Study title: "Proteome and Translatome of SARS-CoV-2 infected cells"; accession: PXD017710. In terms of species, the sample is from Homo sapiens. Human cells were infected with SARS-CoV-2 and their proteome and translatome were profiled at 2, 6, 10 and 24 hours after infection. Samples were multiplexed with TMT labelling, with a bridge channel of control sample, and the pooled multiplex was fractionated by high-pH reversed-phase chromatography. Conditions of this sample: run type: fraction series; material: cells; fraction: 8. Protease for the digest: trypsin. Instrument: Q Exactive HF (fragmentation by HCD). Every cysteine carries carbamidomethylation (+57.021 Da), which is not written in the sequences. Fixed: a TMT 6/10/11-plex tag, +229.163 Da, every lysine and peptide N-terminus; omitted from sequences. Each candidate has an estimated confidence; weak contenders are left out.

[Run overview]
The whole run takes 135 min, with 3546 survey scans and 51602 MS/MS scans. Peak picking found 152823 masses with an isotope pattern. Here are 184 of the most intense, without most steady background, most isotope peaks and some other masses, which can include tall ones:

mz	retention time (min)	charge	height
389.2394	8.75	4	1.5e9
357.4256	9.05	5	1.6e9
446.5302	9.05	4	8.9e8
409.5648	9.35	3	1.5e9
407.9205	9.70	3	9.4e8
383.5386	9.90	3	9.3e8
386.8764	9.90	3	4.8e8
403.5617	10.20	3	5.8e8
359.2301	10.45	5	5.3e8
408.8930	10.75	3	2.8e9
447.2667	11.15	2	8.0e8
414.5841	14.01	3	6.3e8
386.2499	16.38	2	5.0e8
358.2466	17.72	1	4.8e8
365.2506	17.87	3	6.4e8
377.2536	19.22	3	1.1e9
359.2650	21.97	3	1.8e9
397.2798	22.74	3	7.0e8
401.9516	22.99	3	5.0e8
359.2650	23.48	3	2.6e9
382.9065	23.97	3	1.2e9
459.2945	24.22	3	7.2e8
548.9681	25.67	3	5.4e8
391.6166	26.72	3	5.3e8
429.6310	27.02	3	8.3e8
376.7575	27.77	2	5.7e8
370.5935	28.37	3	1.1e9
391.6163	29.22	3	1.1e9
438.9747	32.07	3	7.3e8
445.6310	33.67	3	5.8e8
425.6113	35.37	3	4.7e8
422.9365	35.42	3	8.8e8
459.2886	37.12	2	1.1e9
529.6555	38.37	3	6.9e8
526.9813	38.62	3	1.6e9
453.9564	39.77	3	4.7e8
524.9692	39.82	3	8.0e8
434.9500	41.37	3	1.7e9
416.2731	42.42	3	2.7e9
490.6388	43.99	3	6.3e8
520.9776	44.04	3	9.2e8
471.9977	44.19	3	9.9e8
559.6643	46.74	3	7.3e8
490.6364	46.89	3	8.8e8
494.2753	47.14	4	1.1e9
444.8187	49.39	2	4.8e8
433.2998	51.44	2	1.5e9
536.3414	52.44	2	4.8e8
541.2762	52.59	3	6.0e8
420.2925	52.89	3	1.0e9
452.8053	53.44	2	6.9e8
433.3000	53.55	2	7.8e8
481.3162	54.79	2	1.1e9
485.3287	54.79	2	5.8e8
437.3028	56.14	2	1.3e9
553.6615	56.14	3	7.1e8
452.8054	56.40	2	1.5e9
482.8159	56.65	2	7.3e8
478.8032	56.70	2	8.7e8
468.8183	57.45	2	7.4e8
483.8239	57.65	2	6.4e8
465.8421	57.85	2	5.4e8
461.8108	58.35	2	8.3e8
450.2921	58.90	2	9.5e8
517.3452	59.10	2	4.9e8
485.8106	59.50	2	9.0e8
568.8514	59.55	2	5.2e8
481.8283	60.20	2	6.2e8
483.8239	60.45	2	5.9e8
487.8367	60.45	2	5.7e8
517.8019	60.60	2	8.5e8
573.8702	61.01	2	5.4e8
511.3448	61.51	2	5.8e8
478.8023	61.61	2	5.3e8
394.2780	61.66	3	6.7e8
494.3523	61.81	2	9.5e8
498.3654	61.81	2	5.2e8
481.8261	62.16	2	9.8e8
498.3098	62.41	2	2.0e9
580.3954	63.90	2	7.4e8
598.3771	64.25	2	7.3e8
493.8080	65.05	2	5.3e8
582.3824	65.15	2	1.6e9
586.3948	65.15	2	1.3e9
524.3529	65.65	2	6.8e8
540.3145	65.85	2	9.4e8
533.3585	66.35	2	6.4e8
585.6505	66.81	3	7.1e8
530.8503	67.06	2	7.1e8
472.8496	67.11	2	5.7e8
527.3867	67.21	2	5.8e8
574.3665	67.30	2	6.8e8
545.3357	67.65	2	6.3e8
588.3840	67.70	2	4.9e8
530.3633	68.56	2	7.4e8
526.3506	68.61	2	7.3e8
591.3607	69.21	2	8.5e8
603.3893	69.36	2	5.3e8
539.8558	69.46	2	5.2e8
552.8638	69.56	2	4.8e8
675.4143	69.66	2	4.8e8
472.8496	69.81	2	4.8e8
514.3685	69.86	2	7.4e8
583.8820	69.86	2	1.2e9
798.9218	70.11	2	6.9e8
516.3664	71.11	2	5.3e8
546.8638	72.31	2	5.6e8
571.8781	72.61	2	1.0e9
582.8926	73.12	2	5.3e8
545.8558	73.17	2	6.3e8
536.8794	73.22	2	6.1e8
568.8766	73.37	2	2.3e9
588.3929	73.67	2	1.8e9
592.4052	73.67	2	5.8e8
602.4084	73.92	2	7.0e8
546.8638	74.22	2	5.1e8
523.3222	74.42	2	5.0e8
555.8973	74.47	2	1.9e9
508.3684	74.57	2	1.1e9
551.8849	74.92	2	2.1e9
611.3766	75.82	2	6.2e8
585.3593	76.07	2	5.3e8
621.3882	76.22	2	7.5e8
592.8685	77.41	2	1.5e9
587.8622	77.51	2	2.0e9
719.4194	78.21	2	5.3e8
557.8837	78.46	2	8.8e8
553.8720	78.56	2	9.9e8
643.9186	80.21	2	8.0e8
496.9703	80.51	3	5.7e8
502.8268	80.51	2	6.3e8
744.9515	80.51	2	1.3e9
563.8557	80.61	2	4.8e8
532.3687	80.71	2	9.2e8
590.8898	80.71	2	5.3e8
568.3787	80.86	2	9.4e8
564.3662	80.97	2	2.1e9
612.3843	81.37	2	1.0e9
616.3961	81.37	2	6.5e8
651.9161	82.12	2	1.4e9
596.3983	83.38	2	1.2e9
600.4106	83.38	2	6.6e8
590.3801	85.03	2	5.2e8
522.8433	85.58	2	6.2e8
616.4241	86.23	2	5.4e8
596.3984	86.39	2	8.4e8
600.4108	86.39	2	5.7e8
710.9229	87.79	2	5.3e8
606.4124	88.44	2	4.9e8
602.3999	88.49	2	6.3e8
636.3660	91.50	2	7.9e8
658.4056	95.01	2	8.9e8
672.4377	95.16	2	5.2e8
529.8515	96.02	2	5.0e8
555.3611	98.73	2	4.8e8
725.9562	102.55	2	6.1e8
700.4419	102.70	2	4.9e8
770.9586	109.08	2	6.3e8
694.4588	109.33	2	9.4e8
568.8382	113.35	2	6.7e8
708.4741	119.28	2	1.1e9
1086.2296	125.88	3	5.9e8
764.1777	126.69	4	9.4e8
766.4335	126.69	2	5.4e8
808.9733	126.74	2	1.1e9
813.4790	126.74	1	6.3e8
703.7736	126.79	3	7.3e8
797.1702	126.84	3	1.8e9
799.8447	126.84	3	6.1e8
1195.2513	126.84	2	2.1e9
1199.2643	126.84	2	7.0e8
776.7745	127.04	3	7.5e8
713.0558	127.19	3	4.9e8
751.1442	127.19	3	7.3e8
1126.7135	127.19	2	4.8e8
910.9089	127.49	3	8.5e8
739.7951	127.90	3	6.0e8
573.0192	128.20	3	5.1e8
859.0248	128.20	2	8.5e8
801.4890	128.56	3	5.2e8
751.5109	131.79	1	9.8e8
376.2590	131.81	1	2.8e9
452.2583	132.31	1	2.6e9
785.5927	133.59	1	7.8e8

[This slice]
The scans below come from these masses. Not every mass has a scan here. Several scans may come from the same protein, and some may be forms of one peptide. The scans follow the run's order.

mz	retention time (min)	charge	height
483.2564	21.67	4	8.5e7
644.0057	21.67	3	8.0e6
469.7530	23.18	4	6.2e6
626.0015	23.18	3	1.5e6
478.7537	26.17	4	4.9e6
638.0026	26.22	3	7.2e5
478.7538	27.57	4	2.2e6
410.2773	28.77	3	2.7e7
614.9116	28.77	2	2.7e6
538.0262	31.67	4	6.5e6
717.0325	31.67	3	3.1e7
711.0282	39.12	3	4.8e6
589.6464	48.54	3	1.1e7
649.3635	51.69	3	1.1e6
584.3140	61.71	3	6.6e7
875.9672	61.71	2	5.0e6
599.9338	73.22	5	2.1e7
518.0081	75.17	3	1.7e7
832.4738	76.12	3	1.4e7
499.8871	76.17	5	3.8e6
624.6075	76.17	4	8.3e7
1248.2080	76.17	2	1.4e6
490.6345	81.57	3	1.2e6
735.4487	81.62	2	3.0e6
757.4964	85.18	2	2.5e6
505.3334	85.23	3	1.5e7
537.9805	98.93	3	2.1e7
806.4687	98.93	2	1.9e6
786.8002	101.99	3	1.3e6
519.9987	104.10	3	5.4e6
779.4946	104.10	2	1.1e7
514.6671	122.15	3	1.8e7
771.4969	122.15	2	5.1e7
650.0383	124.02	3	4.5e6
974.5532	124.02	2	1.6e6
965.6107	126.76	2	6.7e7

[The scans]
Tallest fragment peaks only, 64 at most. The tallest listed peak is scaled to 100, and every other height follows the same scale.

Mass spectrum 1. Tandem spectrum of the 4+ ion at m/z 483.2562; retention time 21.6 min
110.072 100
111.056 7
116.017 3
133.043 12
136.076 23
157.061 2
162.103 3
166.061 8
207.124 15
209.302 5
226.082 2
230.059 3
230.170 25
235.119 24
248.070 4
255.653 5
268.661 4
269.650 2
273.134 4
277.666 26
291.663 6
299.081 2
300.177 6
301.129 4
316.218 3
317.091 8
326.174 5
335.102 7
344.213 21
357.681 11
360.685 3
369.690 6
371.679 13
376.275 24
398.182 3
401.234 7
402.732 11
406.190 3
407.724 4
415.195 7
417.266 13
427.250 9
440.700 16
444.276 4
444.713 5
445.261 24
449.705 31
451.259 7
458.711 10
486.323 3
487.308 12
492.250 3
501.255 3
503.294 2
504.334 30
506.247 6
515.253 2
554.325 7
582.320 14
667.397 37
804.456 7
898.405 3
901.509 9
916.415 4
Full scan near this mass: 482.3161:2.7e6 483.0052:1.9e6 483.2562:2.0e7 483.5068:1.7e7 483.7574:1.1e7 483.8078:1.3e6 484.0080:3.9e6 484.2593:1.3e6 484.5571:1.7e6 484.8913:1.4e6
Peak labels:
- y1 +K, 376.28
- y2 +Q, 504.33
- y3 +Y, 667.40
- y4 +H, 804.46
- y4^2+, 402.73
- y5 +P, 901.51
- y5^2+, 451.26
- b1 +N, 344.21
- b2 +T, 445.26
- b3 +H, 582.32
- b3^2+, 291.66
- b4^2+ +C, 371.68
- b5^2+ +S, 415.20
- b6 +S, 916.42
- b6^2+, 458.71
- b7^2+ +L, 515.25
- y2-18, 486.32
- y2-17, 487.31
- b2-18, 427.25
- b5-18^2+, 406.19
- b6-18, 898.41
- b6-18^2+, 449.71
- b7-18^2+, 506.25
- a1, 316.22
- a2, 417.27
- a3, 554.33
- int. PH-28, 207.12
- int. CS-18, 230.06
- int. PH, 235.12
- int. CS, 248.07
- int. HY-28, 273.13
- int. HY, 301.13
- int. CSS-18, 317.09
- int. CSS, 335.10
- int. PHY, 398.18
- Imm-H, 110.07
- Imm-C(cam), 133.04
- Imm-Y, 136.08
- whole tag, 230.17
Assignment: NTHCSSLPHYQK 99%
Source protein: Matrin-3 (MATR3, P43243)

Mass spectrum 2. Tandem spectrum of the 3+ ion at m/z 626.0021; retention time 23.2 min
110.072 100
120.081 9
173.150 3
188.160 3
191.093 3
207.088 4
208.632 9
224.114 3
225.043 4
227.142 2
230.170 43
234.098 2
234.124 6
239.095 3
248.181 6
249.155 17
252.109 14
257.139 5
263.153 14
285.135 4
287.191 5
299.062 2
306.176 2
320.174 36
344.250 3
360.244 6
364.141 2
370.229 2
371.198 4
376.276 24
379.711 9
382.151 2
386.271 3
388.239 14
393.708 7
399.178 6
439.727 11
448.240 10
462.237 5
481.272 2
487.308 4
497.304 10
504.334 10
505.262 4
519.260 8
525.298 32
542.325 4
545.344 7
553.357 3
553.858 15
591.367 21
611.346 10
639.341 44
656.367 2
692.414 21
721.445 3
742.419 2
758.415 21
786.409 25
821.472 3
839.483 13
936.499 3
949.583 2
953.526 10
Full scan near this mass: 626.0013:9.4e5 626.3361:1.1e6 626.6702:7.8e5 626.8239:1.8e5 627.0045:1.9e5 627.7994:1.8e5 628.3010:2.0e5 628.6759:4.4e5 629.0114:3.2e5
Peak labels:
- y1 +K, 376.28
- y2 +Q, 504.33
- y3 +S, 591.37
- y4 +T, 692.41
- y5 +F, 839.48
- y6 +N, 953.53
- b1 +G, 287.19
- b2 +T, 388.24
- b3 +H, 525.30
- b3^2+, 263.15
- b4 +N, 639.34
- b4^2+, 320.17
- b5 +F, 786.41
- b5^2+, 393.71
- b6^2+ +H, 462.24
- b7^2+ +N, 519.26
- y2-17, 487.31
- y5-18, 821.47
- y6-17, 936.50
- b2-18, 370.23
- a2, 360.24
- a3, 497.30
- a4, 611.35
- a5, 758.42
- int. HN-28, 224.11
- int. HN, 252.11
- int. FH-28, 257.14
- int. FH, 285.14
- int. HNF, 399.18
- Imm-H, 110.07
- Imm-F, 120.08
- whole tag, 230.17
Assignment: GTHNFHNFTSQK 99%
Source protein: Pseudouridylate synthase 1 homolog (PUS1, Q9Y606)

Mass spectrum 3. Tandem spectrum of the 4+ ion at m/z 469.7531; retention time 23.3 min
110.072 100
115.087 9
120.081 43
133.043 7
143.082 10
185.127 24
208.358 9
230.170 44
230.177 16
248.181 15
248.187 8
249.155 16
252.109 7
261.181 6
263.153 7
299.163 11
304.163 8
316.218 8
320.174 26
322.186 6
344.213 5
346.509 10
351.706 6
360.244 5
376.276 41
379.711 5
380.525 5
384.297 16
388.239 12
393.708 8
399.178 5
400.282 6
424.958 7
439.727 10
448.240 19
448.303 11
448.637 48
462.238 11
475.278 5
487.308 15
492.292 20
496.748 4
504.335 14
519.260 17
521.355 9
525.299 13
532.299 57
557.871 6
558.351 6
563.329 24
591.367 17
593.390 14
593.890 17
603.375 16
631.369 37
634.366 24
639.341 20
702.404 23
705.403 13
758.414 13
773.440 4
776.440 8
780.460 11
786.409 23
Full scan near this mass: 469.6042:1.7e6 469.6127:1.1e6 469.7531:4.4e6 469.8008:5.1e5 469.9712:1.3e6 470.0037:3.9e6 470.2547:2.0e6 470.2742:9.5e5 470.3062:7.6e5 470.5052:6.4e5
The same neutral mass as scan 2, at another charge and at about the same time. Recurring here: scan 2's b4^2+, b5, b5^2+, b6^2+, b7^2+, y1, y2 and y3.
Peak labels:
- y1 +K, 376.28
- y2 +Q, 504.34
- y3 +S, 591.37
- b2 +GT, 388.24
- b3 +H, 525.30
- b3^2+, 263.15
- b4 +N, 639.34
- b4^2+, 320.17
- b5 +F, 786.41
- b5^2+, 393.71
- b6^2+ +H, 462.24
- b7^2+ +N, 519.26
- b7^3+, 346.51
- y2-17, 487.31
- a2, 360.24
- a5, 758.41
- int. HNF, 399.18
- Imm-H, 110.07
- Imm-F, 120.08
- whole tag, 230.17
Assignment: GTHNFHNFTSQK 99%
Source protein: Pseudouridylate synthase 1 homolog (PUS1, Q9Y606)

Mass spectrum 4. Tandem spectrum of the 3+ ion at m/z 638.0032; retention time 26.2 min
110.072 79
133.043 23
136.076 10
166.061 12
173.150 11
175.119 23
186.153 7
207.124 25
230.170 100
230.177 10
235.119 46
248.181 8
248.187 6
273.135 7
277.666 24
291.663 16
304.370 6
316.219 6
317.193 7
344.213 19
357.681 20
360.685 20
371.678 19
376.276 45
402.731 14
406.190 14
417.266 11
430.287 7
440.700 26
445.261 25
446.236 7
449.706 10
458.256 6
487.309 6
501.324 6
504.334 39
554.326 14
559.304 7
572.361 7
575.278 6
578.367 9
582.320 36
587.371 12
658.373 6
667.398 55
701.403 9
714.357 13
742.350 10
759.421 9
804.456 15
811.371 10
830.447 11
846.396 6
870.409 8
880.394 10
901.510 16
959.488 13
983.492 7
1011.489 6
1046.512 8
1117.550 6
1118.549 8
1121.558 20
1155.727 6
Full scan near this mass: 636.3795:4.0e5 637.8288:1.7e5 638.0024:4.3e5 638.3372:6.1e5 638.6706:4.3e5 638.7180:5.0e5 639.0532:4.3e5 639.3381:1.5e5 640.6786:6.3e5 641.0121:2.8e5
Compared with scan 1, this peptide measures about 18.01 Da lighter. Recurring here: scan 1's b3^2+, b4^2+, y1, y2, y3, y4, y4^2+ and y5. Shifted by that mass, divided by the ion's charge: scan 1's b5^2+ to 406.19, b6^2+ to 449.71.
Peak labels:
- y1 +K, 376.28
- y2 +Q, 504.33
- y3 +Y, 667.40
- y4 +H, 804.46
- y4^2+, 402.73
- y5 +P, 901.51
- b1 +N, 344.21
- b2 +T, 445.26
- b3 +H, 582.32
- b3^2+, 291.66
- b4 +C, 742.35
- b4^2+, 371.68
- b5 +S(-h2o), 811.37
- b5^2+, 406.19
- b6^2+ +S, 449.71
- b7 +L, 1011.49
- y2-17, 487.31
- b6-18, 880.39
- b6-18^2+, 440.70
- a1, 316.22
- a2, 417.27
- a3, 554.33
- a4, 714.36
- a7, 983.49
- int. PH-28, 207.12
- int. PH, 235.12
- Imm-H, 110.07
- Imm-C(cam), 133.04
- Imm-Y, 136.08
- whole tag, 230.17
Assignment: NTHCS(-h2o)SLPHYQK 85%; NTHCSS(-h2o)LPHYQK 5%
The fragments leave the site open.
Source protein: Matrin-3 (MATR3, P43243)

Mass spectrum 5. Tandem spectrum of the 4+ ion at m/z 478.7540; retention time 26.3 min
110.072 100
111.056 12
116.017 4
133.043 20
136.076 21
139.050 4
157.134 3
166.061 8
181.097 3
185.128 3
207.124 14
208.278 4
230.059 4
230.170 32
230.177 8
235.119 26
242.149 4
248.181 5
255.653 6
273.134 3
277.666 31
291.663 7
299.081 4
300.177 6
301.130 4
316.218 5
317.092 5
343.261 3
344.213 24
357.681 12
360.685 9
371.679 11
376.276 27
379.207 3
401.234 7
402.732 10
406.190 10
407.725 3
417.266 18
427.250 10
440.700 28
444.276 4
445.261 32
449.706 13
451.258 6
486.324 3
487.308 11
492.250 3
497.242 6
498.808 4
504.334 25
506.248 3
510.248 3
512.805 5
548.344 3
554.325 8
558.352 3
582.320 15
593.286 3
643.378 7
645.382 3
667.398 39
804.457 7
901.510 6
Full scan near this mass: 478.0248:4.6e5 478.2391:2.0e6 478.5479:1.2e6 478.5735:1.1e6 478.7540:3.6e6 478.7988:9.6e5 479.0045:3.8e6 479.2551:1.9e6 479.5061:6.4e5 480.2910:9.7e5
Same neutral mass as scan 4, in a different charge state and at about the same time. The peaks in common include scan 4's b5^2+, b6^2+, y1, y2, y3, y4, y4^2+ and y5.
Peak labels:
- y1 +K, 376.28
- y2 +Q, 504.33
- y3 +Y, 667.40
- y4 +H, 804.46
- y4^2+, 402.73
- y5 +P, 901.51
- y5^2+, 451.26
- b1 +N, 344.21
- b2 +T, 445.26
- b3 +H, 582.32
- b3^2+, 291.66
- b4^2+ +C, 371.68
- b5^2+ +S(-h2o), 406.19
- b6^2+ +S, 449.71
- b7^2+ +L, 506.25
- y2-18, 486.32
- y2-17, 487.31
- b2-18, 427.25
- b6-18^2+, 440.70
- b7-18^2+, 497.24
- a1, 316.22
- a2, 417.27
- a3, 554.33
- int. PH-28, 207.12
- int. CS(-h2o), 230.06
- int. PH, 235.12
- int. HY-28, 273.13
- int. CS(-h2o)S-18, 299.08
- int. HY, 301.13
- int. CS(-h2o)S, 317.09
- Imm-H, 110.07
- Imm-C(cam), 133.04
- Imm-Y, 136.08
- whole tag, 230.17
Assignment: NTHCS(-h2o)SLPHYQK 80%; NTHCSS(-h2o)LPHYQK 10%
The fragments leave the site open.
Source protein: Matrin-3 (MATR3, P43243)

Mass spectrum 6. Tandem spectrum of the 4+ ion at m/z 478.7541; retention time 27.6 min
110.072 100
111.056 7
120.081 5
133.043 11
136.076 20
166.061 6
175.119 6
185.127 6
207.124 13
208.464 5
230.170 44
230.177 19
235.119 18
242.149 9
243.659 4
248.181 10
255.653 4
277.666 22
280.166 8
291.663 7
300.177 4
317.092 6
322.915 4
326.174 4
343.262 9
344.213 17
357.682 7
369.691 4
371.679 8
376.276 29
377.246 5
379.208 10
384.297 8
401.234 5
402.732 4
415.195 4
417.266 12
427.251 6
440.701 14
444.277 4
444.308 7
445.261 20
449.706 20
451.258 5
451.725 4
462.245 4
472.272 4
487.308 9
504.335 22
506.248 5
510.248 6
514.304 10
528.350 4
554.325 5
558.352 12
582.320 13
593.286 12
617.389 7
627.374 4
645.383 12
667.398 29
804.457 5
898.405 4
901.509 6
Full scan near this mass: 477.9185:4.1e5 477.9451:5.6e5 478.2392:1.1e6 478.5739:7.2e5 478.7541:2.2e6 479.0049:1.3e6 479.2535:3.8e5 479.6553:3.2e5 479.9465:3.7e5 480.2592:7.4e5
The same neutral mass as scan 4, at another charge. A modification may sit on another residue here, which would move the fragments between the two sites. Shared peaks include scan 4's b4^2+, b6^2+, y1, y2, y3, y4, y4^2+ and y5.
Peak labels:
- y1 +K, 376.28
- y2 +Q, 504.34
- y3 +Y, 667.40
- y4 +H, 804.46
- y4^2+, 402.73
- y5 +P, 901.51
- y5^2+, 451.26
- b1 +N, 344.21
- b2 +T, 445.26
- b3 +H, 582.32
- b3^2+, 291.66
- b4^2+ +C, 371.68
- b5^2+ +S, 415.20
- b6 +S(-h2o), 898.41
- b6^2+, 449.71
- b7^2+ +L, 506.25
- y2-17, 487.31
- b2-18, 427.25
- b6-18^2+, 440.70
- a2, 417.27
- a3, 554.33
- int. PH-28, 207.12
- int. PH, 235.12
- int. S(-h2o)LP, 280.17
- int. CSS(-h2o), 317.09
- Imm-H, 110.07
- Imm-C(cam), 133.04
- Imm-Y, 136.08
- whole tag, 230.17
Assignment: NTHCSS(-h2o)LPHYQK 75%; NTHCS(-h2o)SLPHYQK 15%
The fragments leave the site open.
Source protein: Matrin-3 (MATR3, P43243)

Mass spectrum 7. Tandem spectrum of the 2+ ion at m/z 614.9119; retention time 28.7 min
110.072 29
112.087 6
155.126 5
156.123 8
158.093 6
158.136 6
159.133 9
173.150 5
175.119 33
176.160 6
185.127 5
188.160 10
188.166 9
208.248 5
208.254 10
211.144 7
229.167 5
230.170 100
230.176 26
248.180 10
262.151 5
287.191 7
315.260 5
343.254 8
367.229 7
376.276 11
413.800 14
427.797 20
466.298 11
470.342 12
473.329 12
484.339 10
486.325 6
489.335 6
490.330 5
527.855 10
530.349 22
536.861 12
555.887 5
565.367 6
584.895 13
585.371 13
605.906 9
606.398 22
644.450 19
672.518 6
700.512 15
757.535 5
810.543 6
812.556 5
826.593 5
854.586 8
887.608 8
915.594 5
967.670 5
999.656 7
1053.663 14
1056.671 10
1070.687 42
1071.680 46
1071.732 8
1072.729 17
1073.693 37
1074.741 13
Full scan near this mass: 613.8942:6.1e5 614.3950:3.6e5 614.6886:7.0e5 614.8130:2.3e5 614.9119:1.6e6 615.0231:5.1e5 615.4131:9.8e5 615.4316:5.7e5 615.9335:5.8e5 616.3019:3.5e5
Peak labels:
- y1 +R, 175.12
- y2 +S, 262.15
- y5 +PLI, 585.37
- b1 +G, 287.19
- b2 +K, 644.45
- b4 +PL, 854.59
- b4^2+, 427.80
- b5 +I, 967.67
- b5^2+, 484.34
- b6^2+ +S, 527.86
- y1-17, 158.09
- a4, 826.59
- precursor-18^2+, 605.91
- precursor-17^2+, 606.40
- Imm-R-17, 112.09
- whole tag, 230.17
Assignment: GKPLISR 85%
Source protein: AP-1 complex subunit mu-2 (AP1M2, Q9Y6Q5)

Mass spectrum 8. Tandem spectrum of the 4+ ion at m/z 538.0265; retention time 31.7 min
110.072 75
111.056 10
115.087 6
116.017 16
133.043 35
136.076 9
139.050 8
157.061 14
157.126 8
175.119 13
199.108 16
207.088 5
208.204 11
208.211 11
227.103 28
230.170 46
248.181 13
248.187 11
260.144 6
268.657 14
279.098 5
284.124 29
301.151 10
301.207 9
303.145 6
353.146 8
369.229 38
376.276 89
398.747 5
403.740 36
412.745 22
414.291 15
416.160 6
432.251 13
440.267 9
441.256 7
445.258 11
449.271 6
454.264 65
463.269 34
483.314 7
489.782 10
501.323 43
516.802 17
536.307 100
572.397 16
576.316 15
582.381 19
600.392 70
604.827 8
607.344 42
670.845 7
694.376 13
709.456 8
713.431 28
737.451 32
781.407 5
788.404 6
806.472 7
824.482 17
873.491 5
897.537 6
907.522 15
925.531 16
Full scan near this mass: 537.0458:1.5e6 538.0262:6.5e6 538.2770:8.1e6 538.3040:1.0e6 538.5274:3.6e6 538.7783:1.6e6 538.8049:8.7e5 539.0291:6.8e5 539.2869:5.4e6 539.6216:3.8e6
Peak labels:
- y1 +K, 376.28
- y2 +C, 536.31
- y2^2+, 268.66
- y3 +A, 607.34
- y4 +S, 694.38
- y5 +S, 781.41
- b1 +A, 301.21
- b2 +I, 414.29
- b3 +S, 501.32
- b4 +V, 600.39
- b5 +H, 737.45
- b5^2+, 369.23
- b6 +S, 824.48
- b6^2+, 412.75
- b7 +T, 925.53
- b7^2+, 463.27
- b9^2+ +PE, 576.32
- b10^2+ +G, 604.83
- y2-17^2+, 260.14
- b3-18, 483.31
- b4-18, 582.38
- b6-18, 806.47
- b6-18^2+, 403.74
- b7-18, 907.52
- b7-18^2+, 454.26
- a4, 572.40
- a5, 709.46
- a7, 897.54
- int. TP, 199.11
- int. PE, 227.10
- int. PEG, 284.12
- Imm-H, 110.07
- Imm-C(cam), 133.04
- whole tag, 230.17
Assignment: AISVHSTPEGCSSACK 99%
Source protein: Insulin-like growth factor 2 mRNA-binding protein 1 (IGF2BP1, Q9NZI8)

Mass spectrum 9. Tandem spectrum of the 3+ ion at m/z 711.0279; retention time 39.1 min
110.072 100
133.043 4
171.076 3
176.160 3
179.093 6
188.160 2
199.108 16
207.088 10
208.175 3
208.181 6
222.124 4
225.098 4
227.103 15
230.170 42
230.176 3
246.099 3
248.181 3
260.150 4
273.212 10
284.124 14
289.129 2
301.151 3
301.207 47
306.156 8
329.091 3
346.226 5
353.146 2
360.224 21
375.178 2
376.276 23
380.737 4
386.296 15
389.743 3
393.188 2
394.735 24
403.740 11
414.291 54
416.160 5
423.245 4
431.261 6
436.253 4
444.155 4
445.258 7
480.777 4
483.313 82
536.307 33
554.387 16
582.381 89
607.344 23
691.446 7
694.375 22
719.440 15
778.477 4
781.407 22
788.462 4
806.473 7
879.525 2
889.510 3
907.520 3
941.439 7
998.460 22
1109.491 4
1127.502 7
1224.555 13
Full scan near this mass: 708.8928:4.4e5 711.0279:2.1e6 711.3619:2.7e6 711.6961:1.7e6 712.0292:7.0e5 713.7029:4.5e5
Against scan 8, the neutral mass is about 18.02 Da lighter. Shared peaks include that scan's b1, b2, y1, y2, y3, y4 and y5. Shifted by that mass, divided by the ion's charge: that scan's b3 to 483.31, b4 to 582.38, b5 to 719.44, b5^2+ to 360.22, b6 to 806.47.
Peak labels:
- y1 +K, 376.28
- y2 +C, 536.31
- y3 +A, 607.34
- y4 +S, 694.38
- y5 +S, 781.41
- y6 +C, 941.44
- y7 +G, 998.46
- y8 +E, 1127.50
- y9 +P, 1224.56
- b1 +A, 301.21
- b2 +I, 414.29
- b3 +S(-h2o), 483.31
- b4 +V, 582.38
- b5 +H, 719.44
- b5^2+, 360.22
- b6 +S, 806.47
- b6^2+, 403.74
- b7 +T, 907.52
- y8-18, 1109.49
- b6-18, 788.46
- b6-18^2+, 394.74
- b7-18, 889.51
- b7-18^2+, 445.26
- a1, 273.21
- a2, 386.30
- a4, 554.39
- a5, 691.45
- a6, 778.48
- a7, 879.53
- int. TP, 199.11
- int. HS-18, 207.09
- int. HS, 225.10
- int. PE, 227.10
- int. PEG, 284.12
- int. S(-h2o)VH, 306.16
- int. S(-h2o)VHS, 393.19
- int. PEGC, 444.16
- Imm-H, 110.07
- Imm-C(cam), 133.04
- whole tag, 230.17
Assignment: AIS(-h2o)VHSTPEGCSSACK 90%
Source protein: Insulin-like growth factor 2 mRNA-binding protein 1 (IGF2BP1, Q9NZI8)

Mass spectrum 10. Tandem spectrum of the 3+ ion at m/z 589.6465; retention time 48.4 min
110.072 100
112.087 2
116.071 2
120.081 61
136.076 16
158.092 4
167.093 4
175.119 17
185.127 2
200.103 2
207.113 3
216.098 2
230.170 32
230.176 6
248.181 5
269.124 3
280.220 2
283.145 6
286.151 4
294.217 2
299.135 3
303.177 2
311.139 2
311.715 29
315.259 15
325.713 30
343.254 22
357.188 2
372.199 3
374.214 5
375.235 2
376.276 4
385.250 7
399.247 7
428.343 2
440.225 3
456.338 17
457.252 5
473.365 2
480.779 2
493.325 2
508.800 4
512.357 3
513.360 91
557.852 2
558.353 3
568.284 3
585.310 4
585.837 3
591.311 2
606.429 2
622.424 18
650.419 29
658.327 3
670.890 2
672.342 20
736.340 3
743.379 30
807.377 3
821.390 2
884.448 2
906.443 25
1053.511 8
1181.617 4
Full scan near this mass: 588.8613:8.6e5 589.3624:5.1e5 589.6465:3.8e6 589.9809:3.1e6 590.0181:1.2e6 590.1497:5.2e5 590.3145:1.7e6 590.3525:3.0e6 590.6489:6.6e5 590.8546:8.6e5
Peak labels:
- y1 +R, 175.12
- y2 +Q, 303.18
- y3 +A, 374.21
- y6 +SQM(ox), 736.34
- y7 +A, 807.38
- b1 +I, 343.25
- b2 +I, 456.34
- b3 +G, 513.36
- b4 +H, 650.42
- b4^2+, 325.71
- b5^2+ +F, 399.25
- b6^2+ +Y, 480.78
- y1-17, 158.09
- y2-17, 286.15
- y3-17, 357.19
- y4-64, 457.25
- y5-64, 585.31
- y6-64, 672.34
- y7-64, 743.38
- y8-64, 906.44
- y9-64, 1053.51
- a1, 315.26
- a2, 428.34
- a4, 622.42
- int. AQ, 200.10
- int. SQ, 216.10
- int. FY-28, 283.15
- int. FY, 311.14
- Imm-H, 110.07
- Imm-R-17, 112.09
- Imm-F, 120.08
- Imm-Y, 136.08
- whole tag, 230.17
Assignment: IIGHFYASQM(ox)AQR 99%
Source protein: Insulin-like growth factor 2 mRNA-binding protein 1 (IGF2BP1, Q9NZI8)

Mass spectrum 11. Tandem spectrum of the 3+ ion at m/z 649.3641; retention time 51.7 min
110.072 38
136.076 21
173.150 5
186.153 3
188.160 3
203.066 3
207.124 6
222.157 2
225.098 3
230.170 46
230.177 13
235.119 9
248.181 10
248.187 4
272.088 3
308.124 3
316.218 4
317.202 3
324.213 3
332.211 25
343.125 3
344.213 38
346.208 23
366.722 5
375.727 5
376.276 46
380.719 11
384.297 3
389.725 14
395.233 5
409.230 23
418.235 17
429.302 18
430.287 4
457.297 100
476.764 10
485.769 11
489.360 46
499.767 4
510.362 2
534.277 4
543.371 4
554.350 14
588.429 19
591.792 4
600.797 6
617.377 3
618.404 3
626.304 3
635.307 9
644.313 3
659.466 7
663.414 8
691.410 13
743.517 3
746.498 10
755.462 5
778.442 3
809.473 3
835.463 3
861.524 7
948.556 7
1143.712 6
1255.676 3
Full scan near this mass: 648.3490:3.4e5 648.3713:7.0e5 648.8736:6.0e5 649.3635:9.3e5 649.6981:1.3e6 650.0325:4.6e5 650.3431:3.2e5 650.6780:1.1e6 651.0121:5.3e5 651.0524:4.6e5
Peak labels:
- y1 +K, 376.28
- y2 +L, 489.36
- y3 +V, 588.43
- y4 +A, 659.47
- y5 +S, 746.50
- y6 +D, 861.52
- y7 +S, 948.56
- y10 +SGY, 1255.68
- b1 +N, 344.21
- b2 +L, 457.30
- b3 +P, 554.35
- b4 +H, 691.41
- b4^2+, 346.21
- b5 +S, 778.44
- b5^2+, 389.73
- b6 +G, 835.46
- b6^2+, 418.24
- b7^2+ +Y, 499.77
- b9^2+ +SD, 600.80
- b10^2+ +S, 644.31
- b5-18^2+, 380.72
- b6-18^2+, 409.23
- b8-18^2+, 534.28
- b9-18^2+, 591.79
- b10-18^2+, 635.31
- a1, 316.22
- a2, 429.30
- a4, 663.41
- int. SD, 203.07
- int. PH-28, 207.12
- int. HS, 225.10
- int. PH, 235.12
- int. SGY, 308.12
- Imm-H, 110.07
- Imm-Y, 136.08
- whole tag, 230.17
Assignment: NLPHSGYSDSAVLK 99%
Source protein: Matrin-3 (MATR3, P43243)

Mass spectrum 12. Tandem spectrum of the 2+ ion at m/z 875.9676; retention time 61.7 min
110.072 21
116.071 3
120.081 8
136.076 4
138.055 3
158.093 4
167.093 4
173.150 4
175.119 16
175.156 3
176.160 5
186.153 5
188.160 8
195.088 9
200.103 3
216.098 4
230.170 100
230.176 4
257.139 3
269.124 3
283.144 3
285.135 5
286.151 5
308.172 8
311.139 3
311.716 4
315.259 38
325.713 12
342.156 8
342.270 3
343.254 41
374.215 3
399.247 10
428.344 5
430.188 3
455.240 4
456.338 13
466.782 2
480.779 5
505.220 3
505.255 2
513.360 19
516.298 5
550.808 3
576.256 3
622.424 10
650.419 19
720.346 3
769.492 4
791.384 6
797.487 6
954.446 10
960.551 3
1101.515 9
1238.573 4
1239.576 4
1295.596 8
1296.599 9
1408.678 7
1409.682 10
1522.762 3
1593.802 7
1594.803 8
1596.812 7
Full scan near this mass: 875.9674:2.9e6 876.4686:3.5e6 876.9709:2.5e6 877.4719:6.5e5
Compared with scan 10, the neutral mass is about 16.00 Da lighter. The peaks in common include scan 10's b1, b2, b3, b4, b6^2+, y1 and y3. Shifted by that mass: scan 10's y6 to 720.35, y7 to 791.38.
Peak labels:
- y1 +R, 175.12
- y3 +AQ, 374.22
- y4 +M, 505.26
- y6 +SQ, 720.35
- y7 +A, 791.38
- y8 +Y, 954.45
- y9 +F, 1101.52
- y10 +H, 1238.57
- y11 +G, 1295.60
- y12 +I, 1408.68
- b1 +I, 343.25
- b2 +I, 456.34
- b3 +G, 513.36
- b4 +H, 650.42
- b5 +F, 797.49
- b6 +Y, 960.55
- b6^2+, 480.78
- b7^2+ +A, 516.30
- y1-17, 158.09
- y2-17, 286.15
- b8-18^2+, 550.81
- a1, 315.26
- a2, 428.34
- a4, 622.42
- a5, 769.49
- int. GH-28, 167.09
- int. GH, 195.09
- int. AQ, 200.10
- int. SQ, 216.10
- int. HF-28, 257.14
- int. FY-28, 283.14
- int. HF, 285.14
- int. IGH, 308.17
- int. FY, 311.14
- int. GHF, 342.16
- int. IGHF, 455.24
- int. GHFY, 505.22
- Imm-H, 110.07
- Imm-F, 120.08
- Imm-Y, 136.08
- whole tag, 230.17
- y10 13C, 1239.58
- y11 13C, 1296.60
- y12 13C, 1409.68
Assignment: IIGHFYASQMAQR 99%
Source protein: Insulin-like growth factor 2 mRNA-binding protein 1 (IGF2BP1, Q9NZI8)

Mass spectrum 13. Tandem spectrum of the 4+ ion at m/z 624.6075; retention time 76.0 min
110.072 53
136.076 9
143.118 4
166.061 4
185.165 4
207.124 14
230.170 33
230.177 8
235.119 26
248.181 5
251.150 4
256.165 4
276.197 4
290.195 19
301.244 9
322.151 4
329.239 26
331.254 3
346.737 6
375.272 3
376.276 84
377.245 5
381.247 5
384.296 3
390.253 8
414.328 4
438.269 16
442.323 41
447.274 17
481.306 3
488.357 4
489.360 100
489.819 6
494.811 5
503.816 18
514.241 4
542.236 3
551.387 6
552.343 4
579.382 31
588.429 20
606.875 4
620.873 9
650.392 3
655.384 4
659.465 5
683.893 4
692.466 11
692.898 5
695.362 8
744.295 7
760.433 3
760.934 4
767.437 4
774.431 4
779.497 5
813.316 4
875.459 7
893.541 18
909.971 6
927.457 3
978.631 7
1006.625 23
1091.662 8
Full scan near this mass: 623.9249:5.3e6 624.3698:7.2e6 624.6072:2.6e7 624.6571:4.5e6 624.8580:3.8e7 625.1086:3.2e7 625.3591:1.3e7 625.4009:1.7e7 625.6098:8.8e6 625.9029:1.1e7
Compared with scan 11, this peptide measures about 549.33 Da heavier. Shared peaks include scan 11's y1, y2, y3 and y4. Moved by the same mass, divided by the ion's charge: scan 11's b1 to 893.54 (b6 here), b2 to 1006.63 (b7 here), b4^2+ to 620.87 (b9^2+ here), b6^2+ to 692.90 (b11^2+ here), b7^2+ to 774.43 (b12^2+ here).
Peak labels:
- y1 +K, 376.28
- y2 +L, 489.36
- y3 +V, 588.43
- y4 +A, 659.47
- b1 +V, 329.24
- b2 +I, 442.32
- b3 +H, 579.38
- b3^2+, 290.20
- b4 +L, 692.47
- b4^2+, 346.74
- b5 +S, 779.50
- b5^2+, 390.25
- b6 +N, 893.54
- b6^2+, 447.27
- b7 +L, 1006.63
- b7^2+, 503.82
- b8^2+ +P, 552.34
- b9^2+ +H, 620.87
- b11^2+ +SG, 692.90
- b12^2+ +Y, 774.43
- b14^2+ +SD, 875.46
- b5-18^2+, 381.25
- b6-18^2+, 438.27
- b7-18^2+, 494.81
- b10-18^2+, 655.38
- b11-18^2+, 683.89
- b15-18^2+, 909.97
- a1, 301.24
- a2, 414.33
- a3, 551.39
- a7, 978.63
- int. PH-28, 207.12
- int. PH, 235.12
- int. IH, 251.15
- int. PHS, 322.15
- int. PHSGY, 542.24
- Imm-H, 110.07
- Imm-Y, 136.08
- whole tag, 230.17
Assignment: VIHLSNLPHSGYSDSAVLK 99%
Source protein: Matrin-3 (MATR3, P43243)

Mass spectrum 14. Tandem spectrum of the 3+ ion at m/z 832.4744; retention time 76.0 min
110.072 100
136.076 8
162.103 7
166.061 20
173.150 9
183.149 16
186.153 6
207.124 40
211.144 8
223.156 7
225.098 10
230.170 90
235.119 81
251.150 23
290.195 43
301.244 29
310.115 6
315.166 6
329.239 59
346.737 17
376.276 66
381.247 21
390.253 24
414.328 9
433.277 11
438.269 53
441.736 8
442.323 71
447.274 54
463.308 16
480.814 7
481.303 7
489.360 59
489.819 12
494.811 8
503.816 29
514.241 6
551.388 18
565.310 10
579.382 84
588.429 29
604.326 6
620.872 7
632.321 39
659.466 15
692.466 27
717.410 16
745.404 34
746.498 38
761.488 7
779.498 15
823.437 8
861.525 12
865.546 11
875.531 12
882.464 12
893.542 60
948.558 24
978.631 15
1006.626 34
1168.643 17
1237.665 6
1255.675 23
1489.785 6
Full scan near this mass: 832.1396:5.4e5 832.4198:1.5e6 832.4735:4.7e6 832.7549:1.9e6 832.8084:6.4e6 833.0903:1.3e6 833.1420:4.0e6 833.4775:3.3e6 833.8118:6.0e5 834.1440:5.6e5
Same neutral mass as scan 13, in a different charge state and at about the same time. The peaks in common include that scan's b6^2+, b7, b7^2+, b9^2+, y1, y2, y3 and y4.
Peak labels:
- y1 +K, 376.28
- y2 +L, 489.36
- y3 +V, 588.43
- y4 +A, 659.47
- y5 +S, 746.50
- y6 +D, 861.53
- y7 +S, 948.56
- y9 +GY, 1168.64
- y10 +S, 1255.68
- y12 +PH, 1489.79
- b1 +V, 329.24
- b2 +I, 442.32
- b3 +H, 579.38
- b3^2+, 290.20
- b4 +L, 692.47
- b4^2+, 346.74
- b5 +S, 779.50
- b5^2+, 390.25
- b6 +N, 893.54
- b6^2+, 447.27
- b7 +L, 1006.63
- b7^2+, 503.82
- b9^2+ +PH, 620.87
- y10-18, 1237.67
- b5-18, 761.49
- b5-18^2+, 381.25
- b6-18, 875.53
- b6-18^2+, 438.27
- b7-18^2+, 494.81
- a1, 301.24
- a2, 414.33
- a3, 551.39
- a6, 865.55
- a7, 978.63
- int. LP-28, 183.15
- int. PH-28, 207.12
- int. LP, 211.14
- int. IH-28, 223.16
- int. HS, 225.10
- int. PH, 235.12
- int. IH, 251.15
- int. LSN, 315.17
- Imm-H, 110.07
- Imm-Y, 136.08
- whole tag, 230.17
Assignment: VIHLSNLPHSGYSDSAVLK 99%
Source protein: Matrin-3 (MATR3, P43243)

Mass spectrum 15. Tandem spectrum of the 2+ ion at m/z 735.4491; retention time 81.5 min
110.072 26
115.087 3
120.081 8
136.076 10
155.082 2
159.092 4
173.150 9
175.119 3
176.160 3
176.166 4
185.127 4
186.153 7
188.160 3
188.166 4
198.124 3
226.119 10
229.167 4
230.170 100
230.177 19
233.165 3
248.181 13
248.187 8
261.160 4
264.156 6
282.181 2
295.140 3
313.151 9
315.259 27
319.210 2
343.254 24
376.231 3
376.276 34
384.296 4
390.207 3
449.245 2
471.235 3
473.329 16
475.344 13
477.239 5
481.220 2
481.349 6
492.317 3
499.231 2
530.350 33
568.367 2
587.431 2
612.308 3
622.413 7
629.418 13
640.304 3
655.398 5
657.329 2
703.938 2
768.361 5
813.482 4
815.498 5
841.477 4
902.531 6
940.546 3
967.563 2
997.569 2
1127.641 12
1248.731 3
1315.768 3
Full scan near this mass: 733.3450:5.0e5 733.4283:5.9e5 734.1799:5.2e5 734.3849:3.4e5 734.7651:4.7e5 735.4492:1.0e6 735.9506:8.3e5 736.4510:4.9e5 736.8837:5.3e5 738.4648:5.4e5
Peak labels:
- y1 +K, 376.28
- y2 +P, 473.33
- y3 +G, 530.35
- y4 +V, 629.42
- y5 +W, 815.50
- y6 +S, 902.53
- y8 +PQ, 1127.64
- b1 +L, 343.25
- b3 +PQ, 568.37
- b4 +S, 655.40
- b5 +W, 841.48
- b6 +V, 940.55
- b7 +G, 997.57
- a1, 315.26
- a5, 813.48
- int. PQS-18, 295.14
- int. PQS, 313.15
- int. PQSW, 499.23
- Imm-W, 159.09
- whole tag, 230.17
Assignment: LPQSWVGPK 99%
Source protein: Lysosomal membrane ascorbate-dependent ferrireductase CYB561A3 (CYB561A3, Q8NBI2)

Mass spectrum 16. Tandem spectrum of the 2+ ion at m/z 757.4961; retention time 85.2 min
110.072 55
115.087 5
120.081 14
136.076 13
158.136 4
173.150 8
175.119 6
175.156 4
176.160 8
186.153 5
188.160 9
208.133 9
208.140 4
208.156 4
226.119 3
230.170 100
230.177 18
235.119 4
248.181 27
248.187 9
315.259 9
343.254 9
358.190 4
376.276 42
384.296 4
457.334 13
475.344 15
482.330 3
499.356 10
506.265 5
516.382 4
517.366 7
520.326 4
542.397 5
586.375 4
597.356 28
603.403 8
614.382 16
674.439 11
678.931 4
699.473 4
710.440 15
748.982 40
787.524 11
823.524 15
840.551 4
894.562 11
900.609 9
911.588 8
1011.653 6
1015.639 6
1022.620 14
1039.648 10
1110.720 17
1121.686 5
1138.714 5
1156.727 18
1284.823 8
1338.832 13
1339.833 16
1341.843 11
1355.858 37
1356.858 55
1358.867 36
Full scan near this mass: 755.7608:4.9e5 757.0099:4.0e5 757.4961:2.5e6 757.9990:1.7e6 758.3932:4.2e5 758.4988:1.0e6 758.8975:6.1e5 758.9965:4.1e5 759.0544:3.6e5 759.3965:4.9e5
Peak labels:
- y1 +K, 376.28
- y2 +V, 475.34
- y3 +Q, 603.40
- y4 +A, 674.44
- y5 +L, 787.52
- y6 +I, 900.61
- y7 +D, 1015.64
- y8^2+ +R, 586.38
- b1 +I, 343.25
- b2 +R, 499.36
- b3 +D, 614.38
- b5 +IL, 840.55
- b6 +A, 911.59
- b7 +Q, 1039.65
- b7^2+, 520.33
- b8 +V, 1138.71
- y2-18, 457.33
- b2-17, 482.33
- b3-17, 597.36
- b4-17, 710.44
- b5-17, 823.52
- b6-17, 894.56
- b7-17, 1022.62
- b8-17, 1121.69
- a1, 315.26
- a7, 1011.65
- a8, 1110.72
- precursor-17^2+, 748.98
- whole tag, 230.17
Assignment: IRDILAQVK 99%
Source protein: Insulin-like growth factor 2 mRNA-binding protein 1 (IGF2BP1, Q9NZI8) (or a close relative)

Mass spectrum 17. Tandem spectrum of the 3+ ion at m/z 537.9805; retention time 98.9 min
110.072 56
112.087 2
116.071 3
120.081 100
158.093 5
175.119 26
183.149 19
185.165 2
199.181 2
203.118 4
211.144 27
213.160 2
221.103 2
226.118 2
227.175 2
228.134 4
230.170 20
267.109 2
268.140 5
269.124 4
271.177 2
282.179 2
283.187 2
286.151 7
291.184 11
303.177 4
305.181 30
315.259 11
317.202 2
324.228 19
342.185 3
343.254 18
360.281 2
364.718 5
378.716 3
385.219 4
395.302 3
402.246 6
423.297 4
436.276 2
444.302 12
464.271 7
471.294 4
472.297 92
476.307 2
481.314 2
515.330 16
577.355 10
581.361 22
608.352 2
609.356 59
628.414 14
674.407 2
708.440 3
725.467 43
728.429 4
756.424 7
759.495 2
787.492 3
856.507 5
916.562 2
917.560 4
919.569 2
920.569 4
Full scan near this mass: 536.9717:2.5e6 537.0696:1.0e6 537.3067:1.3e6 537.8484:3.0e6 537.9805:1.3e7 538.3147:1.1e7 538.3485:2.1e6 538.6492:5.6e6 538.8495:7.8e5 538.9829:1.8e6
Peak labels:
- y1 +R, 175.12
- y2 +Q, 303.18
- y3 +V, 402.25
- y4 +L, 515.33
- y5 +L, 628.41
- y6 +P, 725.47
- y7 +M, 856.51
- b1 +I, 343.25
- b2 +E, 472.30
- b3 +H, 609.36
- b3^2+, 305.18
- b4 +F, 756.42
- b4^2+, 378.72
- y1-17, 158.09
- y2-17, 286.15
- y3-17, 385.22
- y6-17, 708.44
- a1, 315.26
- a2, 444.30
- a3, 581.36
- a4, 728.43
- int. PL-28, 183.15
- int. LV-28, 185.17
- int. LL-28, 199.18
- int. PL, 211.14
- int. LV, 213.16
- int. LL, 227.18
- int. VQ, 228.13
- int. EH, 267.11
- int. PLL, 324.23
- int. MPL, 342.19
- int. PLLV, 423.30
- Imm-H, 110.07
- Imm-R-17, 112.09
- Imm-F, 120.08
- whole tag, 230.17
Assignment: IEHFMPLLVQR 99%
Source protein: AP-1 complex subunit mu-2 (AP1M2, Q9Y6Q5)

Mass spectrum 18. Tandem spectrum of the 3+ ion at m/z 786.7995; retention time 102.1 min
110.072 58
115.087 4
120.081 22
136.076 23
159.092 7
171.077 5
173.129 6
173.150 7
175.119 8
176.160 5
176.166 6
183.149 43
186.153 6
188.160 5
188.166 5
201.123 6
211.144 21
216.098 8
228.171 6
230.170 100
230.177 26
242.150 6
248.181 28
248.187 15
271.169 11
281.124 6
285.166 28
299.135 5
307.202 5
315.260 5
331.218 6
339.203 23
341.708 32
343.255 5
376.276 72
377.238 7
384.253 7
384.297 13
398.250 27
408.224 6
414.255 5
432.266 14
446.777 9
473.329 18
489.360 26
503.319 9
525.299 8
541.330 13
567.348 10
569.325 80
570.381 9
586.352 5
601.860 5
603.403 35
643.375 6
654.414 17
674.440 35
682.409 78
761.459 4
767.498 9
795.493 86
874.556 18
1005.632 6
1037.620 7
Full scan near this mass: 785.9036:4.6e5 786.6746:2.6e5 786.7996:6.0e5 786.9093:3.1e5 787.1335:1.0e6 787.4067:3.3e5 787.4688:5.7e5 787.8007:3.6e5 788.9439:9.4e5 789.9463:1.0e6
Peak labels:
- y1 +K, 376.28
- y2 +I, 489.36
- y3 +N, 603.40
- y4 +A, 674.44
- y6 +SL, 874.56
- y7 +Y, 1037.62
- b1 +T, 331.22
- b2 +T, 432.27
- b3 +H, 569.33
- b3^2+, 285.17
- b4 +L, 682.41
- b4^2+, 341.71
- b5 +L, 795.49
- b5^2+, 398.25
- b6^2+ +P, 446.78
- b7 +I, 1005.63
- b7^2+, 503.32
- b8^2+ +Q, 567.35
- b2-18, 414.26
- b9-18^2+, 601.86
- a3, 541.33
- a4, 654.41
- a5, 767.50
- int. SL-28, 173.13
- int. LP-28, 183.15
- int. SL, 201.12
- int. LP, 211.14
- int. QS, 216.10
- int. IQ, 242.15
- int. PIQ, 339.20
- Imm-H, 110.07
- Imm-Y, 136.08
- whole tag, 230.17
Assignment: TTHLLPIQSTYSLANIK 99%
Source protein: NK-tumor recognition protein (NKTR, P30414)

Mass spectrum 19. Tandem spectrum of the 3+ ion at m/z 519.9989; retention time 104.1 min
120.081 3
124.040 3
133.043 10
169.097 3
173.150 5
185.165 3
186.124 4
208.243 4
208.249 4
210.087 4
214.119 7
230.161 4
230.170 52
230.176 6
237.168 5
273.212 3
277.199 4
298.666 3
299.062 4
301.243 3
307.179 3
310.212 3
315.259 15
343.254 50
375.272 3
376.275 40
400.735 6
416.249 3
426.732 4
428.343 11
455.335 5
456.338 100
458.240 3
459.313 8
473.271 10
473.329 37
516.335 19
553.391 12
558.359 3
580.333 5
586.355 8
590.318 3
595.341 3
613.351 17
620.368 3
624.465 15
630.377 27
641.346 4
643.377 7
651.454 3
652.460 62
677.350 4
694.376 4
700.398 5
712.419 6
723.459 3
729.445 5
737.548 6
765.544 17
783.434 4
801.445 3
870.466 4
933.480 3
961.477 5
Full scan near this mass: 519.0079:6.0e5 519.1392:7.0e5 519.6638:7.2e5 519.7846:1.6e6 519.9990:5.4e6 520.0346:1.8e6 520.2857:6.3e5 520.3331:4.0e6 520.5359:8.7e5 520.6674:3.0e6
Peak labels:
- y1 +K, 376.28
- y3 +GM(ox), 580.33
- y4 +N, 694.38
- b1 +L, 343.25
- b2 +I, 456.34
- b3 +P, 553.39
- b4 +V, 652.46
- b5 +L, 765.54
- y2-64, 459.31
- y3-64, 516.34
- y4-64, 630.38
- y4-17, 677.35
- y5-64, 729.45
- a1, 315.26
- a2, 428.34
- a4, 624.47
- a5, 737.55
- int. VN-28, 186.12
- int. VN, 214.12
- int. IPV, 310.21
- whole tag, 230.17
Assignment: LIPVLVNGM(ox)K 99%
Source protein: Transportin-1 (TNPO1, Q92973)

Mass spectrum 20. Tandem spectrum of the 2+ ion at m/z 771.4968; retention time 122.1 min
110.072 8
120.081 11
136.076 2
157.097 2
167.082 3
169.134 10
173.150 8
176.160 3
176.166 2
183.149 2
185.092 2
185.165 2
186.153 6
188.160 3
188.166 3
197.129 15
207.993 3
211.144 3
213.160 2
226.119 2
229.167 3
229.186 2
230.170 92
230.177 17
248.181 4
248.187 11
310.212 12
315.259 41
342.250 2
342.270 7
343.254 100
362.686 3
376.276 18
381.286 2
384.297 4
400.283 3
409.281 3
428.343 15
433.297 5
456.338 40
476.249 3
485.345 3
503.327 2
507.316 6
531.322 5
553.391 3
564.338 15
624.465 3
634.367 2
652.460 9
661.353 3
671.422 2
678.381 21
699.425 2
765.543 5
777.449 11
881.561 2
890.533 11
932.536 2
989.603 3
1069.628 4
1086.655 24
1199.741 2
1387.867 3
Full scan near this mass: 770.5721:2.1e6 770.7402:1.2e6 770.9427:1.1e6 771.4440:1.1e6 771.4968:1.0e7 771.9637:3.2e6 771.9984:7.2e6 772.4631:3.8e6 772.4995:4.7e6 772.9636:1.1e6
Compared with scan 19, this peptide measures about 16.00 Da lighter. Recurring here: that scan's b1, b2, b3, b4, b5 and y1. Moved by the same mass: that scan's y3 to 564.34, y4 to 678.38.
Peak labels:
- y1 +K, 376.28
- y2 +M, 507.32
- y3 +G, 564.34
- y4 +N, 678.38
- y5 +V, 777.45
- y6 +L, 890.53
- y7 +V, 989.60
- y8 +P, 1086.66
- y9 +I, 1199.74
- b1 +L, 343.25
- b2 +I, 456.34
- b3 +P, 553.39
- b4 +V, 652.46
- b5 +L, 765.54
- y4-17, 661.35
- y8-17, 1069.63
- a1, 315.26
- a2, 428.34
- a4, 624.47
- int. PV-28, 169.13
- int. IP-28, 183.15
- int. VL-28, 185.17
- int. PV, 197.13
- int. IP, 211.14
- int. VL, 213.16
- int. IPV, 310.21
- int. PVLV, 409.28
- whole tag, 230.17
Assignment: LIPVLVNGMK 99%
Source protein: Transportin-1 (TNPO1, Q92973)

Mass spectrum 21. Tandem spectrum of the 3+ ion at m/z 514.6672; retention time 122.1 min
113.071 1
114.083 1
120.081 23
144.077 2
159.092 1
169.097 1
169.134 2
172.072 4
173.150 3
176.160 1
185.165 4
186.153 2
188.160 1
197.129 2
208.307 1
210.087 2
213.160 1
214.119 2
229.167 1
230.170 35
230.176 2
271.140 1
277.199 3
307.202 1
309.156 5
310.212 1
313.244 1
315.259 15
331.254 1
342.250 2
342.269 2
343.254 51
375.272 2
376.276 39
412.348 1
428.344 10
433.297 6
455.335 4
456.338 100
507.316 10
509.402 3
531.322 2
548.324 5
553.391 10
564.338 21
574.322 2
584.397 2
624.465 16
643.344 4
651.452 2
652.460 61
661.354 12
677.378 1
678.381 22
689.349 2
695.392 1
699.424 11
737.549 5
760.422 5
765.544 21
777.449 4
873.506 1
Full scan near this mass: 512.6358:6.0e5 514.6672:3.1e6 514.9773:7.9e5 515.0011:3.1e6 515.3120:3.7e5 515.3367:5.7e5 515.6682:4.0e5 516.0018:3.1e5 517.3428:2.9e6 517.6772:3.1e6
Same neutral mass as scan 20, at another charge and at about the same time. The peaks in common include that scan's b3, b4, b5, y1, y2, y3, y4 and y5.
Peak labels:
- y1 +K, 376.28
- y2 +M, 507.32
- y3 +G, 564.34
- y4 +N, 678.38
- y5 +V, 777.45
- b1 +L, 343.25
- b2 +I, 456.34
- b3 +P, 553.39
- b4 +V, 652.46
- b5 +L, 765.54
- y4-17, 661.35
- y5-17, 760.42
- y6-17, 873.51
- a1, 315.26
- a2, 428.34
- a4, 624.47
- a5, 737.55
- int. NG-28, 144.08
- int. PV-28, 169.13
- int. NG, 172.07
- int. VL-28, 185.17
- int. PV, 197.13
- int. VL, 213.16
- int. VN, 214.12
- int. VNG, 271.14
- int. IPV, 310.21
- whole tag, 230.17
Assignment: LIPVLVNGMK 99%
Source protein: Transportin-1 (TNPO1, Q92973)

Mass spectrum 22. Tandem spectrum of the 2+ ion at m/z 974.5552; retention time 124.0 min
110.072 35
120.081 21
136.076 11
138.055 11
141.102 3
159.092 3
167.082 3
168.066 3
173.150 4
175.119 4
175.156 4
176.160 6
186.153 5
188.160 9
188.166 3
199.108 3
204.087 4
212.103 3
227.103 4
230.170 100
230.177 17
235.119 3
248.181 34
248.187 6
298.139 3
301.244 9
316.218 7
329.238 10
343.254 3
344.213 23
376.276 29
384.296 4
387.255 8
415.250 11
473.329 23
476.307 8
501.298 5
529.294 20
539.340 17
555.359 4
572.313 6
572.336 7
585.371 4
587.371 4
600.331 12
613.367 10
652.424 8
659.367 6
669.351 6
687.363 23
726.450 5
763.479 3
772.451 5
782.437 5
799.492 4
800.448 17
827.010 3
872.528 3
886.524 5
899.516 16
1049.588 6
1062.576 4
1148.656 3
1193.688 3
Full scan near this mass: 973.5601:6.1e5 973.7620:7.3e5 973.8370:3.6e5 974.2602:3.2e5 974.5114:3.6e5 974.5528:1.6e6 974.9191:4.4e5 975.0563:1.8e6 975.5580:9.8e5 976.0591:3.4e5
Peak labels:
- y1 +K, 376.28
- y2 +Y, 539.34
- y3 +L, 652.42
- y4 +F, 799.49
- y5 +S, 886.52
- y6 +Y, 1049.59
- y7 +V, 1148.66
- b1 +N, 344.21
- b2 +A, 415.25
- b3 +N, 529.29
- b4 +A, 600.33
- b5 +S, 687.36
- b6 +L, 800.45
- b7 +V, 899.52
- b8 +Y, 1062.58
- b5-18, 669.35
- b6-18, 782.44
- a1, 316.22
- a2, 387.26
- a3, 501.30
- a4, 572.34
- a5, 659.37
- a6, 772.45
- Imm-F, 120.08
- Imm-Y, 136.08
- whole tag, 230.17
Assignment: NANASLVYSFLYK 99%
Source protein: AP-1 complex subunit mu-2 (AP1M2, Q9Y6Q5)

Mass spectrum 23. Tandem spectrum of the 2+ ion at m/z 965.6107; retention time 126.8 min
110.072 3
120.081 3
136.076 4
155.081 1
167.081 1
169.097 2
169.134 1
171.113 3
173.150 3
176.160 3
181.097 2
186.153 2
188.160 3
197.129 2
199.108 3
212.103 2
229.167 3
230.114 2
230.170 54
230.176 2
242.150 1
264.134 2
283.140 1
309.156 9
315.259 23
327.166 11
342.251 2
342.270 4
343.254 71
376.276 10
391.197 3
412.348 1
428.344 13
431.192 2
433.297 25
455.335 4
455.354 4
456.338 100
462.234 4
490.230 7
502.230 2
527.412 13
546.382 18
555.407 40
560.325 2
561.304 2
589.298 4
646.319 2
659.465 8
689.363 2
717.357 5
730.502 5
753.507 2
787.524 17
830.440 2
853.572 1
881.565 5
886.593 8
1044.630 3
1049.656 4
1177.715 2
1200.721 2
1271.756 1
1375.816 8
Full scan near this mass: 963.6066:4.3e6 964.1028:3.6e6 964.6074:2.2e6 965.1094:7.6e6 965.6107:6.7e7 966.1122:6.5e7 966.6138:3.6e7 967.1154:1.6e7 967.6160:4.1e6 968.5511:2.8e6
Peak labels:
- y1 +K, 376.28
- y2 +G, 433.30
- y3 +I, 546.38
- y4 +I, 659.47
- y5 +A, 730.50
- y6 +G, 787.52
- y7 +V, 886.59
- y8 +Y, 1049.66
- y9 +Q, 1177.72
- y11 +PT, 1375.82
- b1 +L, 343.25
- b2 +L, 456.34
- b3 +V, 555.41
- b5 +PT, 753.51
- b6 +Q, 881.57
- b7 +Y, 1044.63
- b9 +VG, 1200.72
- b10 +A, 1271.76
- a1, 315.26
- a2, 428.34
- a3, 527.41
- a6, 853.57
- int. VP-28, 169.13
- int. IG, 171.11
- int. PT-18, 181.10
- int. VP, 197.13
- int. PT, 199.11
- int. TQ-18, 212.10
- int. TQ, 230.11
- int. GAI, 242.15
- int. PTQ-18, 309.16
- int. PTQ, 327.17
- int. QYV, 391.20
- int. PTQY, 490.23
- int. PTQYV, 589.30
- int. PTQYVG, 646.32
- Imm-Y, 136.08
- whole tag, 230.17
Assignment: LLVPTQYVGAIIGK 99%
Source protein: Insulin-like growth factor 2 mRNA-binding protein 1 (IGF2BP1, Q9NZI8)

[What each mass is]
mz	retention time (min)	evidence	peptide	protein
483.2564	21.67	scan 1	NTHCSSLPHYQK	MATR3
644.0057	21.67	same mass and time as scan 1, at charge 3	NTHCSSLPHYQK	MATR3
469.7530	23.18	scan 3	GTHNFHNFTSQK	PUS1
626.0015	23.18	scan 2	GTHNFHNFTSQK	PUS1
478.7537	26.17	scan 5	NTHCS(-h2o)SLPHYQK (site uncertain)	MATR3
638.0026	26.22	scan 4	NTHCS(-h2o)SLPHYQK (site uncertain)	MATR3
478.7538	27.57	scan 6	NTHCSS(-h2o)LPHYQK (site uncertain)	MATR3
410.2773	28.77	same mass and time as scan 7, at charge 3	GKPLISR	AP1M2
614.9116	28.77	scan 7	GKPLISR	AP1M2
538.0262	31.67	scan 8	AISVHSTPEGCSSACK	IGF2BP1
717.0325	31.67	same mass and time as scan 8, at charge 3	AISVHSTPEGCSSACK	IGF2BP1
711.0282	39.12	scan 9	AIS(-h2o)VHSTPEGCSSACK	IGF2BP1
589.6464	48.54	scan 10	IIGHFYASQM(ox)AQR	IGF2BP1
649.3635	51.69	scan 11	NLPHSGYSDSAVLK	MATR3
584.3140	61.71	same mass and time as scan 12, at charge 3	IIGHFYASQMAQR	IGF2BP1
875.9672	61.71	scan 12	IIGHFYASQMAQR	IGF2BP1
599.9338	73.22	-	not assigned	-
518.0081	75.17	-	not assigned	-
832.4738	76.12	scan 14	VIHLSNLPHSGYSDSAVLK	MATR3
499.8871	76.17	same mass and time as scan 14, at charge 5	VIHLSNLPHSGYSDSAVLK	MATR3
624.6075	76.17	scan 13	VIHLSNLPHSGYSDSAVLK	MATR3
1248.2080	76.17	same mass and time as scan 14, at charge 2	VIHLSNLPHSGYSDSAVLK	MATR3
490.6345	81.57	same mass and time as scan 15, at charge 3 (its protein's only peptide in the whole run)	LPQSWVGPK	CYB561A3 (rests on one peptide)
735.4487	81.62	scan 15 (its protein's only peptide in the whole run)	LPQSWVGPK	CYB561A3 (rests on one peptide)
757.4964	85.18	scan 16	IRDILAQVK	IGF2BP1 (or a close relative)
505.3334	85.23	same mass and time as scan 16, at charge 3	IRDILAQVK	IGF2BP1 (or a close relative)
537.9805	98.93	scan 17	IEHFMPLLVQR	AP1M2
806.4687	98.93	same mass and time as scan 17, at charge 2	IEHFMPLLVQR	AP1M2
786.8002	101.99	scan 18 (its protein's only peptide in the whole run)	TTHLLPIQSTYSLANIK	NKTR (rests on one peptide)
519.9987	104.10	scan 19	LIPVLVNGM(ox)K	TNPO1
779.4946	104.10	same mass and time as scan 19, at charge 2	LIPVLVNGM(ox)K	TNPO1
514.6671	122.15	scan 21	LIPVLVNGMK	TNPO1
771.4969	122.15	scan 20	LIPVLVNGMK	TNPO1
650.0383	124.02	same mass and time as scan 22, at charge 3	NANASLVYSFLYK	AP1M2
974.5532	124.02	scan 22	NANASLVYSFLYK	AP1M2
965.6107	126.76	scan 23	LLVPTQYVGAIIGK	IGF2BP1

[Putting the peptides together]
- Scans 1, 4, 5, 6, 11, 13 and 14: 3 peptides of Matrin-3 (MATR3, P43243). These scans cover residues 497-515 and 818-829 of its 847 residues.
- Scans 7, 17 and 22: 3 peptides of AP-1 complex subunit mu-2 (AP1M2, Q9Y6Q5). These scans cover residues 13-19, 30-40 and 74-86 of its 423 residues.
- Scans 8, 9, 10, 12, 16 and 23: 4 peptides of Insulin-like growth factor 2 mRNA-binding protein 1 (IGF2BP1, Q9NZI8). These scans cover residues 200-213, 243-258, 539-551 and 553-561 of its 577 residues. 1 of the peptides could also come from a close relative.